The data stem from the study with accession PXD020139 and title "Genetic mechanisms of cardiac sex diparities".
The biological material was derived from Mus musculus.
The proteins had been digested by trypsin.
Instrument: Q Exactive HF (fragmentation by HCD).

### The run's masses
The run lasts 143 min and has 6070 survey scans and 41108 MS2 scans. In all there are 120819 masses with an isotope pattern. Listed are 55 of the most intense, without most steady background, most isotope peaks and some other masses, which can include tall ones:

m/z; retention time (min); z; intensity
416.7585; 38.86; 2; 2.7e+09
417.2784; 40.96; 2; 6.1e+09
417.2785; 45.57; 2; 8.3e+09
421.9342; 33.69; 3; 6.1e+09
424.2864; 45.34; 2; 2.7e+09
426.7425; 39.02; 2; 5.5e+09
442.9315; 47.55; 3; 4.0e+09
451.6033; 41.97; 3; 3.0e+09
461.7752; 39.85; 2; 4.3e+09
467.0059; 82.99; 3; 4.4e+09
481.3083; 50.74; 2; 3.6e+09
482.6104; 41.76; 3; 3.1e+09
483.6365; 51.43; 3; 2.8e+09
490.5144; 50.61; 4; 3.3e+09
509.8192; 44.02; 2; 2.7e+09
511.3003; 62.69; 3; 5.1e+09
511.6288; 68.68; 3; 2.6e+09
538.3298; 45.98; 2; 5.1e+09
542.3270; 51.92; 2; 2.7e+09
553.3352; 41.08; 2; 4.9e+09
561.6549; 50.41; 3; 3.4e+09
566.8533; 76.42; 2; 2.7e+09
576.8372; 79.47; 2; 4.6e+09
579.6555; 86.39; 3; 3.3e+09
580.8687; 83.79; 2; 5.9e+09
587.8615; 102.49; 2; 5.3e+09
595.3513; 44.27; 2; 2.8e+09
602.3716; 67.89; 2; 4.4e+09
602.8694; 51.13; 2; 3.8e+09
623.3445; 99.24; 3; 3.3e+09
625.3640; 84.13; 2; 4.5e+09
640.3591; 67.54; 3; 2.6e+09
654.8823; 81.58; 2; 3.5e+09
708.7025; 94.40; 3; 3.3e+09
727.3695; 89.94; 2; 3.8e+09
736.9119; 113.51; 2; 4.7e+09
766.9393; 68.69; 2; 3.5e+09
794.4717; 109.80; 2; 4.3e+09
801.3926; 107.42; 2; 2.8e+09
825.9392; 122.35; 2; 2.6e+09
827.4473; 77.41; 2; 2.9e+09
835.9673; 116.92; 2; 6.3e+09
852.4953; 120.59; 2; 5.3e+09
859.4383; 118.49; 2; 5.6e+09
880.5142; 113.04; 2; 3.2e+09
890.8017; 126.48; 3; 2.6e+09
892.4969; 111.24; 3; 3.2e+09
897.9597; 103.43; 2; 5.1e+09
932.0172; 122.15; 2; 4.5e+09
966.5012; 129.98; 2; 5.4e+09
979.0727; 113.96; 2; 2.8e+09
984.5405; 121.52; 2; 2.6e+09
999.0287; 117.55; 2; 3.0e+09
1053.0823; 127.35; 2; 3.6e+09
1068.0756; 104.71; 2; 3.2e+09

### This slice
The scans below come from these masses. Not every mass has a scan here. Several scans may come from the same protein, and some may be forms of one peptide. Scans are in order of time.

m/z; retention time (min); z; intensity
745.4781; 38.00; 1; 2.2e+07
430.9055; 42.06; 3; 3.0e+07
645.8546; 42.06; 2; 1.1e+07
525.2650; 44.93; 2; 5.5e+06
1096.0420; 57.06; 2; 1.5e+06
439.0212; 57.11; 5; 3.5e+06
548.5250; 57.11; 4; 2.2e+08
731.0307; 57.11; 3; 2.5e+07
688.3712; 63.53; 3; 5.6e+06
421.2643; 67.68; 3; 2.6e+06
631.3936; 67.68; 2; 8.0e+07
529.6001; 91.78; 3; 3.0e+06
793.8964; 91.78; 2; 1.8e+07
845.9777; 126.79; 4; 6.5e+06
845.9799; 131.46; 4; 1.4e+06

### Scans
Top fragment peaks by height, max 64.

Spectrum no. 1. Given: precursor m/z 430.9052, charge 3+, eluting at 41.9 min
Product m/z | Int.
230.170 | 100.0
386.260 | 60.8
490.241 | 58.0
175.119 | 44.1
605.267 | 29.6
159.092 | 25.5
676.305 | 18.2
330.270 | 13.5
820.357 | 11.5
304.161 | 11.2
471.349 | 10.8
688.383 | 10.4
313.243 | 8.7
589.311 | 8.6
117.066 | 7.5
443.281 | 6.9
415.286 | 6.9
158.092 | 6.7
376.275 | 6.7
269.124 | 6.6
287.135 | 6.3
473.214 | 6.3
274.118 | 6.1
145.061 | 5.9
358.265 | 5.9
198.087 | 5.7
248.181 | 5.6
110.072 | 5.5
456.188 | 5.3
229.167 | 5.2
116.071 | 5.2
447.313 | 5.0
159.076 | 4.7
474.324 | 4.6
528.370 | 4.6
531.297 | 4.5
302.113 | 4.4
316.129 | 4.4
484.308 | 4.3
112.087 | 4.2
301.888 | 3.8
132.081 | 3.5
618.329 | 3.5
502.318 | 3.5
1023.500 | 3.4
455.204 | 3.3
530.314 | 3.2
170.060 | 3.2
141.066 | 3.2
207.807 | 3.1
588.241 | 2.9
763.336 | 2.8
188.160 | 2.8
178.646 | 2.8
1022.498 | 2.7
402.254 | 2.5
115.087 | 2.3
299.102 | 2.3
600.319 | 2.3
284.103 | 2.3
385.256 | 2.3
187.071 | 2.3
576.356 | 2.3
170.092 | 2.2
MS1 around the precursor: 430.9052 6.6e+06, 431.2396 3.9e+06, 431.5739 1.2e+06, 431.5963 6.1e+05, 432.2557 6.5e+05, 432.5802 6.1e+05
Proposed peptides:
1) LK[TMT6plex]GSADWER [0.99]
Protein: Titin (Ttn, A2ASS6)
Fragment annotation: y1 at 175.12, y2 at 304.16, y3 at 490.24, y4 at 605.27, y5 at 676.31, y6 at 763.34, y7 at 820.36, y8 2+ at 589.31, b2 at 471.35, b3 at 528.37, y1-NH3 at 158.09, y2-NH3 at 287.14, y3-NH3 at 473.21, y4-NH3 at 588.24, internal K[TMT6plex]GS-H2O at 484.31, internal K[TMT6plex]GS at 502.32, Imm-R-NH3 at 112.09, Imm-W at 159.09, cleaved tag at 230.17

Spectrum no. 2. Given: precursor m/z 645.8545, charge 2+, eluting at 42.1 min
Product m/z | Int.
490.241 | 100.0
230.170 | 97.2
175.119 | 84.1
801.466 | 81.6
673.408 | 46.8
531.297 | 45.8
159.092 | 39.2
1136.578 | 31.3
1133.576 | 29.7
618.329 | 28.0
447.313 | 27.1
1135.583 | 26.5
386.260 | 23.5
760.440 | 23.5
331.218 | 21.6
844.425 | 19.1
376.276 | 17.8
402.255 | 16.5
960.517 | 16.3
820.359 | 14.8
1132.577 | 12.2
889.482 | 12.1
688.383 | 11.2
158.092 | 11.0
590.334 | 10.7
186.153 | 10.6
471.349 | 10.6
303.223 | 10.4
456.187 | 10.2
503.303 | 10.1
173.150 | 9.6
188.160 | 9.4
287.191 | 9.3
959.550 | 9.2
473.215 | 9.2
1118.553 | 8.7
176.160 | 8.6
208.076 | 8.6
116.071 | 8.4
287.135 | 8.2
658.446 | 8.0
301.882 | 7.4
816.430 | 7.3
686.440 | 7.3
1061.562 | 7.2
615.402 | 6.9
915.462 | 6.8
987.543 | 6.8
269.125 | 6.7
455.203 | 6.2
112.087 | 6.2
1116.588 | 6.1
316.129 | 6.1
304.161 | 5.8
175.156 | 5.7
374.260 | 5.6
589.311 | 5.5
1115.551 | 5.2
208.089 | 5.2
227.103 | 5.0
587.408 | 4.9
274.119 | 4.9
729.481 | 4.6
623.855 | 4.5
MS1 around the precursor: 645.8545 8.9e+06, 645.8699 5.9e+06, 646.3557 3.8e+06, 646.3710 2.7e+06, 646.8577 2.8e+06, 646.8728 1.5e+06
Same neutral mass as scan 1, in a different charge state and at about the same time. The peaks in common include scan 1's b2, y1, y2, y3, y7 and y8 2+.
Proposed peptides:
1) LK[TMT6plex]GSADWER [0.99]
Protein: Titin (Ttn, A2ASS6)
Fragment annotation: y1 at 175.12, y2 at 304.16, y3 at 490.24, y7 at 820.36, y8 2+ at 589.31, b2 at 471.35, b4 at 615.40, b5 at 686.44, b6 at 801.47, b7 at 987.54, b8 at 1116.59, y1-NH3 at 158.09, y2-NH3 at 287.14, y3-NH3 at 473.22, a4 at 587.41, a5 at 658.45, a7 at 959.55, Imm-R-NH3 at 112.09, Imm-W at 159.09, cleaved tag at 230.17

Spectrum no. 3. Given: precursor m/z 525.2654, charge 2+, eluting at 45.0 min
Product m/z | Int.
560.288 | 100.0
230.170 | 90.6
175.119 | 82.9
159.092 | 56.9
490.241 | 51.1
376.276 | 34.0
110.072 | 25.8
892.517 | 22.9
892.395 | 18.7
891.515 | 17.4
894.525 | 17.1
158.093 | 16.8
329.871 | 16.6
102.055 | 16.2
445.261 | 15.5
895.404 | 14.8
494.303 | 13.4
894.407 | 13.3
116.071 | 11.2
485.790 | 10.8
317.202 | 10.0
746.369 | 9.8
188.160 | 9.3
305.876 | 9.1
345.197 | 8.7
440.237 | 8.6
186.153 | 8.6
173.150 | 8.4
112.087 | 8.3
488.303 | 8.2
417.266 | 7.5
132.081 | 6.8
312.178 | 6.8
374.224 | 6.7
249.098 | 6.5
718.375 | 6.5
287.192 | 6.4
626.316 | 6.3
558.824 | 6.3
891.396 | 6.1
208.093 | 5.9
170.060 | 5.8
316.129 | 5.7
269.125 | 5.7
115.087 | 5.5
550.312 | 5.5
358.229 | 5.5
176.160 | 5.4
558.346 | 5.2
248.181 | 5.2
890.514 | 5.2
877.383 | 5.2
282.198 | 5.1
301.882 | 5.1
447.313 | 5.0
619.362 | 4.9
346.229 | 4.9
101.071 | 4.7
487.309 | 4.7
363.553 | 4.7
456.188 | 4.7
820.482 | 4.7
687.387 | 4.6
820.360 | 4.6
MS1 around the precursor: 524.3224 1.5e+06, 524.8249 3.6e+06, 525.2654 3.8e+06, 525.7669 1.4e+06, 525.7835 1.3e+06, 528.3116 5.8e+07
Against scan 1, this peptide measures about 241.18 Da lighter. Shared peaks include scan 1's y1 and y3. Shifted by that mass: scan 1's b3 to 287.19 (b1 here).
Proposed peptides:
1) [TMT6plex]-GSADWER [0.98]
Protein: Titin (Ttn, A2ASS6)
Fragment annotation: y1 at 175.12, y3 at 490.24, b1 at 287.19, b2 at 374.22, b3 at 445.26, b4 at 560.29, b5 at 746.37, y1-NH3 at 158.09, a2 at 346.23, a3 at 417.27, a5 at 718.38, Imm-E at 102.06, Imm-R-NH3 at 112.09, Imm-W at 159.09, cleaved tag at 230.17

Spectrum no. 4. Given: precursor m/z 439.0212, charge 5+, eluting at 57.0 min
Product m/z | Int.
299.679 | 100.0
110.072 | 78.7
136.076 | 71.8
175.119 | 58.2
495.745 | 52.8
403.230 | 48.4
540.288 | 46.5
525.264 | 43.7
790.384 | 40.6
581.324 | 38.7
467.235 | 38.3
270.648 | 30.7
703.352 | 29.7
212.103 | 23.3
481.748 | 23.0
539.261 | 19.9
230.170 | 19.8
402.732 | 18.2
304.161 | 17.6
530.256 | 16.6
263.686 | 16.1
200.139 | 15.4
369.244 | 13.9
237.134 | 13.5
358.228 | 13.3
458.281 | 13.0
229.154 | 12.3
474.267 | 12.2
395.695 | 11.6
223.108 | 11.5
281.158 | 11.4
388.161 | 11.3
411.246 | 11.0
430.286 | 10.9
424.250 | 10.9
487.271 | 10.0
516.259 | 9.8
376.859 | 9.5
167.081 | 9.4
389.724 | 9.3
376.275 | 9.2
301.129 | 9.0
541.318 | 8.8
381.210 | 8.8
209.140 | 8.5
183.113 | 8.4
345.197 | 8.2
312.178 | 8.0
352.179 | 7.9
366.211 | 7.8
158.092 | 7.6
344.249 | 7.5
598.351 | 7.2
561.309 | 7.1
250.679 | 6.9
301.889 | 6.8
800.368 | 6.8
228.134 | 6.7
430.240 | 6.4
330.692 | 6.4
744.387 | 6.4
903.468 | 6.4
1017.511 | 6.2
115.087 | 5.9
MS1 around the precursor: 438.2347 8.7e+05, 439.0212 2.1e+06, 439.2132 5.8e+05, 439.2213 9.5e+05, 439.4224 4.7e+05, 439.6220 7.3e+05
Proposed peptides:
1) [TMT6plex]-RPDYDGGSPNLSYHVER [0.99]
Protein: Titin (Ttn, A2ASS6)
Fragment annotation: y1 at 175.12, y2 at 304.16, y3 at 403.23, y4 at 540.29, y4 2+ at 270.65, y5 at 703.35, y5 2+ at 352.18, y6 at 790.38, y6 2+ at 395.70, y7 at 903.47, y8 at 1017.51, b3 at 598.35, b3 2+ at 299.68, b4 2+ at 381.21, b6 2+ at 467.24, b7 2+ at 495.75, b8 2+ at 539.26, y1-NH3 at 158.09, b3-NH3 at 581.32, b4-NH3 at 744.39, b8-H2O 2+ at 530.26, internal NL-CO at 200.14, internal HV-CO at 209.14, internal PN at 212.10, internal NL at 228.13, internal HV at 237.13, internal YH at 301.13, internal SYH at 388.16, Imm-H at 110.07, Imm-Y at 136.08, cleaved tag at 230.17

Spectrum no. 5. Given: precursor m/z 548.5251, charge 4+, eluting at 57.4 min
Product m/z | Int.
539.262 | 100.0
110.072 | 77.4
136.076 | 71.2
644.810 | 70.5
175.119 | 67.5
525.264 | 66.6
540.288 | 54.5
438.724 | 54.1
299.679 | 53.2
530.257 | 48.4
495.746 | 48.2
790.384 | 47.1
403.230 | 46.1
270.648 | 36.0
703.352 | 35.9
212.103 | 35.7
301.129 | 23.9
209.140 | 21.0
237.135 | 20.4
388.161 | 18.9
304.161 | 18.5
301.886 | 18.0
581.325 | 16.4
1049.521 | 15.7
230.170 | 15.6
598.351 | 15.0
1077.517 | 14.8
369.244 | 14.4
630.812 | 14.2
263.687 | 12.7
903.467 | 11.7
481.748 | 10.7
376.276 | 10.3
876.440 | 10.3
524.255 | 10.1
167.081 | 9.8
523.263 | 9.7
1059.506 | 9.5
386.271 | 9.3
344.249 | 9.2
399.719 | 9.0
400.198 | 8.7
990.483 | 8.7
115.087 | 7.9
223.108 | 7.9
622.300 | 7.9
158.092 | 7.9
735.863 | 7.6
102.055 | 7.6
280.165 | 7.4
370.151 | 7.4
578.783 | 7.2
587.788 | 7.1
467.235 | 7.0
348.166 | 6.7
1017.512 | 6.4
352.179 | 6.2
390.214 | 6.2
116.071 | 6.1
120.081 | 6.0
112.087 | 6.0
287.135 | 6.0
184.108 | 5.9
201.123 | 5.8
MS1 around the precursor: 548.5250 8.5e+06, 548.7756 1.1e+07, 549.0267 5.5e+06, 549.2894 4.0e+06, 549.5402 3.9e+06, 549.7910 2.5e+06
The same neutral mass as scan 4, in a different charge state and at about the same time. Recurring here: scan 4's y3, y4, y4 2+, y5, y5 2+, y6, y7 and y8.
Proposed peptides:
1) [TMT6plex]-RPDYDGGSPNLSYHVER [0.99]
Protein: Titin (Ttn, A2ASS6)
Fragment annotation: y1 at 175.12, y2 at 304.16, y3 at 403.23, y4 at 540.29, y4 2+ at 270.65, y5 at 703.35, y5 2+ at 352.18, y6 at 790.38, y7 at 903.47, y8 at 1017.51, b1 at 386.27, b3 at 598.35, b3 2+ at 299.68, b5 at 876.44, b5 2+ at 438.72, b6 2+ at 467.24, b7 at 990.48, b7 2+ at 495.75, b8 at 1077.52, b8 2+ at 539.26, b9 2+ at 587.79, b10 2+ at 644.81, y1-NH3 at 158.09, y2-NH3 at 287.14, y4-NH3 at 523.26, b3-NH3 at 581.33, b8-H2O at 1059.51, b8-H2O 2+ at 530.26, b9-H2O 2+ at 578.78, b12-H2O 2+ at 735.86, a8 at 1049.52, internal PN-CO at 184.11, internal LS at 201.12, internal HV-CO at 209.14, internal PN at 212.10, internal HV at 237.14, internal YH at 301.13, internal SYH-H2O at 370.15, internal SYH at 388.16, internal YHV at 400.20, Imm-E at 102.06, Imm-H at 110.07, Imm-R-NH3 at 112.09, Imm-Y at 136.08, cleaved tag at 230.17

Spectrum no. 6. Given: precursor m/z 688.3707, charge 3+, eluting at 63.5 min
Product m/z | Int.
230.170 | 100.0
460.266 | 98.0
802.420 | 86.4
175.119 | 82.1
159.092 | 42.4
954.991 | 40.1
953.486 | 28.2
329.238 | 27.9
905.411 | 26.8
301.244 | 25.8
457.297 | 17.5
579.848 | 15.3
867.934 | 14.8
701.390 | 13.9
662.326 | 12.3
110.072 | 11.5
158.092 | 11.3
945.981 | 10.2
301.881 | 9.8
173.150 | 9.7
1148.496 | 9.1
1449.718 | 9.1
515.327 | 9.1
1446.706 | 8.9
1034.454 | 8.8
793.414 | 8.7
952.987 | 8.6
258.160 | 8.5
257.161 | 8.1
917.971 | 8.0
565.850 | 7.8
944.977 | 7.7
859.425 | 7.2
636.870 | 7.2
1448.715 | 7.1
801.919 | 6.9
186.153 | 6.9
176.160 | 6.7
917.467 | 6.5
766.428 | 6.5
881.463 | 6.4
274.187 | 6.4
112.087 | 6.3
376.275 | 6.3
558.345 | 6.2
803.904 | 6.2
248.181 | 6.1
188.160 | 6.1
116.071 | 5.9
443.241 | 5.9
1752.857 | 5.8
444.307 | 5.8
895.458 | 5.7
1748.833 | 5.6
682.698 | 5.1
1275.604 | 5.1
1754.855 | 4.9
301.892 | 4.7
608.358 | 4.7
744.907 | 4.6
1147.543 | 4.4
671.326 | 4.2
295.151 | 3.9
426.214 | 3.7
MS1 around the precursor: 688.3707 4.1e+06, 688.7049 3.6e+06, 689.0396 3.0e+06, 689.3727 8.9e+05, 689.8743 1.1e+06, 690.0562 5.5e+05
Proposed peptides:
1) [TMT6plex]-VQTK[TMT6plex]NEGGESDWVR [0.99]
Protein: Titin (Ttn, A2ASS6)
Fragment annotation: y1 at 175.12, y2 at 274.19, y3 at 460.27, y5 at 662.33, y8 at 905.41, y9 at 1034.45, y10 at 1148.50, y12 2+ at 803.90, y13 2+ at 867.93, b1 at 329.24, b2 at 457.30, b3 at 558.35, b5 2+ at 515.33, b6 2+ at 579.85, b7 2+ at 608.36, b8 2+ at 636.87, b9 2+ at 701.39, b10 2+ at 744.91, b11 2+ at 802.42, b12 2+ at 895.46, y1-NH3 at 158.09, y2-NH3 at 257.16, y3-NH3 at 443.24, y13-NH3 2+ at 859.43, b11-H2O 2+ at 793.41, a1 at 301.24, precursor-NH3 3+ at 682.70, Imm-R-NH3 at 112.09, Imm-W at 159.09, cleaved tag at 230.17

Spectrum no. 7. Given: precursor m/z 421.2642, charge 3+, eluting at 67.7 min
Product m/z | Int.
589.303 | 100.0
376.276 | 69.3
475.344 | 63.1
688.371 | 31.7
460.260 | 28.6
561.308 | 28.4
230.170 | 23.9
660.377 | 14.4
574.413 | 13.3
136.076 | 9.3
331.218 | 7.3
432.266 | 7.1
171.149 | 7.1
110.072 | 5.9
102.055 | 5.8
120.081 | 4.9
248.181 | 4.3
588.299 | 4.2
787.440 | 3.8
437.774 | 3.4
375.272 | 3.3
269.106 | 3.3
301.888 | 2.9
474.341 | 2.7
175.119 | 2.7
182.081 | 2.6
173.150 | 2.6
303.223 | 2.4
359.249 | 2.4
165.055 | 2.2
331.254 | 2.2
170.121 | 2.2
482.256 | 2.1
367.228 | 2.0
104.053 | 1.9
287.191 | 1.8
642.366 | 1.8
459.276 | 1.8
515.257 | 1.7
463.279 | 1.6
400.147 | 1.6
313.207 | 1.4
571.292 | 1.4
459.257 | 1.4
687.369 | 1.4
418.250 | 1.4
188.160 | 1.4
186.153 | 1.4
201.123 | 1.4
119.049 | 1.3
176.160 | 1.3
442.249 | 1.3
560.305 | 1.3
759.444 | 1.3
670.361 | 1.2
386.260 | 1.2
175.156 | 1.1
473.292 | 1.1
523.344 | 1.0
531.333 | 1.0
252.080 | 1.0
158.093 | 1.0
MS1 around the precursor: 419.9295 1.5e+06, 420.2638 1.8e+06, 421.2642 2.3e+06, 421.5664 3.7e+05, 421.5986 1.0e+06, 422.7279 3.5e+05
Proposed peptides:
1) [TMT6plex]-TEEVVVK[TMT6plex] [0.99]
Protein: Titin (Ttn, A2ASS6)
Fragment annotation: y1 at 376.28, y2 at 475.34, y3 at 574.41, b1 at 331.22, b2 at 460.26, b3 at 589.30, b4 at 688.37, b5 at 787.44, y1-NH3 at 359.25, b2-H2O at 442.25, b3-H2O at 571.29, b4-H2O at 670.36, a1 at 303.22, a2 at 432.27, a3 at 561.31, a4 at 660.38, a5 at 759.44, Imm-E at 102.06, cleaved tag at 230.17

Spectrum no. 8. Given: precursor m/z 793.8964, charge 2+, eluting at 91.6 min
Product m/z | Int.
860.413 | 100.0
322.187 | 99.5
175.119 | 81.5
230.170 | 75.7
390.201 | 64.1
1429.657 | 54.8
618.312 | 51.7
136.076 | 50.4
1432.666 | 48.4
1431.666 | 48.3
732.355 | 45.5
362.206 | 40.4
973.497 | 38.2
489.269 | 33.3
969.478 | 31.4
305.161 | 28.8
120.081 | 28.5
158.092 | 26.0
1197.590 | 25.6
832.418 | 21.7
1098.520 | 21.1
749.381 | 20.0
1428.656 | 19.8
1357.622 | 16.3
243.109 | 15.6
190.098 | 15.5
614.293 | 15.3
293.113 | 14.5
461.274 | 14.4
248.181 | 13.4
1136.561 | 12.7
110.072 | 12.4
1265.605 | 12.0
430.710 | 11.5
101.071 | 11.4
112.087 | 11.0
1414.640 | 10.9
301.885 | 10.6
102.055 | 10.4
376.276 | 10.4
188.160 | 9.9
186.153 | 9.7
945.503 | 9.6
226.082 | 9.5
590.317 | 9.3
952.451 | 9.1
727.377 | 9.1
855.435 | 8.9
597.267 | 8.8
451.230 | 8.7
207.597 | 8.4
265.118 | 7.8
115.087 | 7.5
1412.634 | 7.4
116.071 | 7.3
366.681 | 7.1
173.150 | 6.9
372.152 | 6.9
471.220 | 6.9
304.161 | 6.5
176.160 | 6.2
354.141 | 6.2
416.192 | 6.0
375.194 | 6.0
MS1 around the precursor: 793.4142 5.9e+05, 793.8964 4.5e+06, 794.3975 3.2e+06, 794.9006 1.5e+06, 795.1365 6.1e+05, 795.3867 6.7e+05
Proposed peptides:
1) [TMT6plex]-C[Carbamidomethyl]VENQIYEFR [0.99]
Protein: Titin (Ttn, A2ASS6)
Fragment annotation: y1 at 175.12, y2 at 322.19, y3 at 451.23, y4 at 614.29, y5 at 727.38, y6 at 855.44, y7 at 969.48, y8 at 1098.52, y9 at 1197.59, b1 at 390.20, b2 at 489.27, b3 at 618.31, b4 at 732.36, b5 at 860.41, b6 at 973.50, b7 at 1136.56, b8 at 1265.61, y1-NH3 at 158.09, y2-NH3 at 305.16, y4-NH3 at 597.27, y7-NH3 at 952.45, a1 at 362.21, a2 at 461.27, a3 at 590.32, a5 at 832.42, a6 at 945.50, internal NQ at 243.11, internal YE-CO at 265.12, internal YE at 293.11, internal ENQ-H2O at 354.14, internal ENQ at 372.15, internal VENQ at 471.22, Imm-Q at 101.07, Imm-E at 102.06, Imm-R-NH3 at 112.09, Imm-F at 120.08, Imm-Y at 136.08, cleaved tag at 230.17

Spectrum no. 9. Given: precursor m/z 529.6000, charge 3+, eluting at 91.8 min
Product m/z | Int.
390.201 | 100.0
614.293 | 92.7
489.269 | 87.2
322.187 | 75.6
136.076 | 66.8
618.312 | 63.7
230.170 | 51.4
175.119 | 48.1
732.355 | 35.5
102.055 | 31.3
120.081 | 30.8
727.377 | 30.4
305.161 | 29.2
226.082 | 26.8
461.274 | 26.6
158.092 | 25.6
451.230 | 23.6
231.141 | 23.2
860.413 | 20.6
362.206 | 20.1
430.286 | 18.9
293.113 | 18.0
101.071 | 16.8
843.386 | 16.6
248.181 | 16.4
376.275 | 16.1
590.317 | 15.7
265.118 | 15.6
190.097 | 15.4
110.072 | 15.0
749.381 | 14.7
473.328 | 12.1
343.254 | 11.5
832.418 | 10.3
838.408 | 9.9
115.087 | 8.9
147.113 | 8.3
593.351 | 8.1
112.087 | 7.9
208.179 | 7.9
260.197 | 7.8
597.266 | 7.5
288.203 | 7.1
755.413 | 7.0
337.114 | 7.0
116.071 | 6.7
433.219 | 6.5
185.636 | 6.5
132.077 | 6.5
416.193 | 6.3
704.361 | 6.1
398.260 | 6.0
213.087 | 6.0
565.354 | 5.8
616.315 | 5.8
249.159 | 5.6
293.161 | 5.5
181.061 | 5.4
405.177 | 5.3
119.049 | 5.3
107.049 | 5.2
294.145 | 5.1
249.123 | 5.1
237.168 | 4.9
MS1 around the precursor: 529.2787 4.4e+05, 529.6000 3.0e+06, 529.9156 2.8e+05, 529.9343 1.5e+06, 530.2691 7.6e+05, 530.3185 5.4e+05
Same neutral mass as scan 8, in a different charge state and at about the same time. Shared peaks include scan 8's b3, b4, b5, y1, y2, y3, y4 and y5.
Proposed peptides:
1) [TMT6plex]-C[Carbamidomethyl]VENQIYEFR [0.99]
Protein: Titin (Ttn, A2ASS6)
Fragment annotation: y1 at 175.12, y2 at 322.19, y3 at 451.23, y4 at 614.29, y5 at 727.38, b1 at 390.20, b2 at 489.27, b3 at 618.31, b4 at 732.36, b5 at 860.41, y1-NH3 at 158.09, y2-NH3 at 305.16, y3-H2O at 433.22, y4-NH3 at 597.27, y6-NH3 at 838.41, b5-NH3 at 843.39, a1 at 362.21, a2 at 461.27, a3 at 590.32, a4 at 704.36, a5 at 832.42, internal YE-CO at 265.12, internal YE at 293.11, Imm-Q at 101.07, Imm-E at 102.06, Imm-R-NH3 at 112.09, Imm-F at 120.08, Imm-Y at 136.08, cleaved tag at 230.17

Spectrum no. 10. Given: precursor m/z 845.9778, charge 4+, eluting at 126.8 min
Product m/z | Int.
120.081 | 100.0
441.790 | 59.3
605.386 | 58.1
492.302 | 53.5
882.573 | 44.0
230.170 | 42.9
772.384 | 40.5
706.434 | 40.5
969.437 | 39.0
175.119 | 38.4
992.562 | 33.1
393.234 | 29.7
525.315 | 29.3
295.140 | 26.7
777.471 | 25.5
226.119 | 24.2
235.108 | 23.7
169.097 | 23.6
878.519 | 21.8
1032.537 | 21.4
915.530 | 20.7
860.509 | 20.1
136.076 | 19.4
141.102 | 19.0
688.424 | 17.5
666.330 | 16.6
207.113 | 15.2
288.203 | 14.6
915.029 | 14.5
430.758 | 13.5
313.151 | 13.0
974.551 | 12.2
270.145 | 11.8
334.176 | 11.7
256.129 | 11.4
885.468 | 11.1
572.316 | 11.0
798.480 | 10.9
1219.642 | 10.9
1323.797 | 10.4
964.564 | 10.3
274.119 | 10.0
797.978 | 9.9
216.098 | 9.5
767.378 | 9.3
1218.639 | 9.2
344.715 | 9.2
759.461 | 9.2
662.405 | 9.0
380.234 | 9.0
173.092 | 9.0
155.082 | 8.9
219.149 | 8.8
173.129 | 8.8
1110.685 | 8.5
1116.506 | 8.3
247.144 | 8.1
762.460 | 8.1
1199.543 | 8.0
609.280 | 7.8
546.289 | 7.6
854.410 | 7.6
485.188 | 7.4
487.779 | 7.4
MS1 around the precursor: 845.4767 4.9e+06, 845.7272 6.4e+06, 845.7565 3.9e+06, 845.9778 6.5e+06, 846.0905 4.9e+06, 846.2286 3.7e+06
Proposed peptides:
1) [TMT6plex]-YVITATNPAGSFVAYATVNVLDK[TMT6plex]PGPVR as its M+2 isotope [0.99]
Protein: Titin (Ttn, A2ASS6)
Fragment annotation: y1 at 175.12, y5 at 525.32, y6 at 882.57, y6 2+ at 441.79, y8 at 1110.69, y10 at 1323.80, y10 2+ at 662.41, y12 2+ at 762.46, y13 2+ at 797.98, y15 2+ at 915.03, y16 2+ at 964.56, b1 at 393.23, b2 at 492.30, b3 at 605.39, b4 at 706.43, b5 at 777.47, b6 at 878.52, b7 at 992.56, b4-H2O at 688.42, b5-H2O at 759.46, b6-H2O at 860.51, b7-H2O at 974.55, internal PA-CO at 141.10, internal PG at 155.08, internal PA at 169.10, internal TA at 173.09, internal SF-CO at 207.11, internal TN at 216.10, internal FV-CO at 219.15, internal PAG at 226.12, internal SF at 235.11, internal FV at 247.14, internal TNP-H2O at 295.14, internal TNP at 313.15, internal SFV at 334.18, Imm-F at 120.08, Imm-Y at 136.08, cleaved tag at 230.17, y13 2+ iso1 at 798.48, y15 2+ iso1 at 915.53

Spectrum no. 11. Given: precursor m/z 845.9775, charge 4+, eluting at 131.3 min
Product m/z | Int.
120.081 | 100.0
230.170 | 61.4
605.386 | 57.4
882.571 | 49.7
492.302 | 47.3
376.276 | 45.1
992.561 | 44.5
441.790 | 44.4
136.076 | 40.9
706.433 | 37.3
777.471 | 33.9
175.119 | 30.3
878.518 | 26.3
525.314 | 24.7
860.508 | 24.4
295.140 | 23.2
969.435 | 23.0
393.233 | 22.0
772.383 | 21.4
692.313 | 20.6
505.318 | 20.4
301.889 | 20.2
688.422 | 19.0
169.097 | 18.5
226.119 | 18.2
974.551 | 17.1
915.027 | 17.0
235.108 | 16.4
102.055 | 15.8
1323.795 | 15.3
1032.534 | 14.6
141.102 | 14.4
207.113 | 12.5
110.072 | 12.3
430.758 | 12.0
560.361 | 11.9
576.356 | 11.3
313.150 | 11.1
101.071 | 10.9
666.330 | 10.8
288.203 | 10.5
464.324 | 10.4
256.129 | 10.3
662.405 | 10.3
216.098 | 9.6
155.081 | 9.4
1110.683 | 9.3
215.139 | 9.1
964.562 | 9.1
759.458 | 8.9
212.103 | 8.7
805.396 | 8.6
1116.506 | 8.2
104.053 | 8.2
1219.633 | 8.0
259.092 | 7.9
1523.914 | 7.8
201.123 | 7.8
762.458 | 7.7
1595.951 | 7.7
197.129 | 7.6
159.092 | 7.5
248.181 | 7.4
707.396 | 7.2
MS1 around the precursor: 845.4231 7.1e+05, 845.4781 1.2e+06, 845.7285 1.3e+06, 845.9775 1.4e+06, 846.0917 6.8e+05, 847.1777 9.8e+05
Proposed peptides:
1) [TMT6plex]-YVITATNPAGSFVAYATVNVLDK[TMT6plex]PGPVR as its M+2 isotope [0.99]
Protein: Titin (Ttn, A2ASS6)
Fragment annotation: y1 at 175.12, y5 at 525.31, y6 at 882.57, y6 2+ at 441.79, y8 at 1110.68, y10 at 1323.80, y10 2+ at 662.41, y12 at 1523.91, y12 2+ at 762.46, y15 2+ at 915.03, y16 2+ at 964.56, b1 at 393.23, b2 at 492.30, b3 at 605.39, b4 at 706.43, b5 at 777.47, b6 at 878.52, b7 at 992.56, b4-H2O at 688.42, b5-H2O at 759.46, b6-H2O at 860.51, b7-H2O at 974.55, internal PA-CO at 141.10, internal PG at 155.08, internal PA at 169.10, internal PV at 197.13, internal TV at 201.12, internal SF-CO at 207.11, internal NP at 212.10, internal IT at 215.14, internal TN at 216.10, internal PAG at 226.12, internal SF at 235.11, internal TNP-H2O at 295.14, internal TNP at 313.15, Imm-F at 120.08, Imm-Y at 136.08, cleaved tag at 230.17

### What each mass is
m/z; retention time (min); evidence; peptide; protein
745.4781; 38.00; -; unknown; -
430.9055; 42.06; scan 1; LK[TMT6plex]GSADWER; Ttn
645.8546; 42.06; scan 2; LK[TMT6plex]GSADWER; Ttn
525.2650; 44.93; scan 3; [TMT6plex]-GSADWER; Ttn
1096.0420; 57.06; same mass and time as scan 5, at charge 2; [TMT6plex]-RPDYDGGSPNLSYHVER; Ttn
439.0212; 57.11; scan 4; [TMT6plex]-RPDYDGGSPNLSYHVER; Ttn
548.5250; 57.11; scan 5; [TMT6plex]-RPDYDGGSPNLSYHVER; Ttn
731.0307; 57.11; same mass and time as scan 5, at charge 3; [TMT6plex]-RPDYDGGSPNLSYHVER; Ttn
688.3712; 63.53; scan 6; [TMT6plex]-VQTK[TMT6plex]NEGGESDWVR; Ttn
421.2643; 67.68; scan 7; [TMT6plex]-TEEVVVK[TMT6plex]; Ttn
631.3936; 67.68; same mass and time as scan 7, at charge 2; [TMT6plex]-TEEVVVK[TMT6plex]; Ttn
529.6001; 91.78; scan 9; [TMT6plex]-C[Carbamidomethyl]VENQIYEFR; Ttn
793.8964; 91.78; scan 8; [TMT6plex]-C[Carbamidomethyl]VENQIYEFR; Ttn
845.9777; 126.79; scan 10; [TMT6plex]-YVITATNPAGSFVAYATVNVLDK[TMT6plex]PGPVR as its M+2 isotope; Ttn
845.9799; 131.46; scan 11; [TMT6plex]-YVITATNPAGSFVAYATVNVLDK[TMT6plex]PGPVR as its M+2 isotope; Ttn

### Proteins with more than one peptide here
- Scans 1, 2, 3, 4, 5, 6, 7, 8, 9, 10 and 11: 7 peptides of Titin (Ttn, A2ASS6). These scans cover residues 19912-19928, 19930-19938, 19954-19984 and 20063-20090 of its 35213 residues.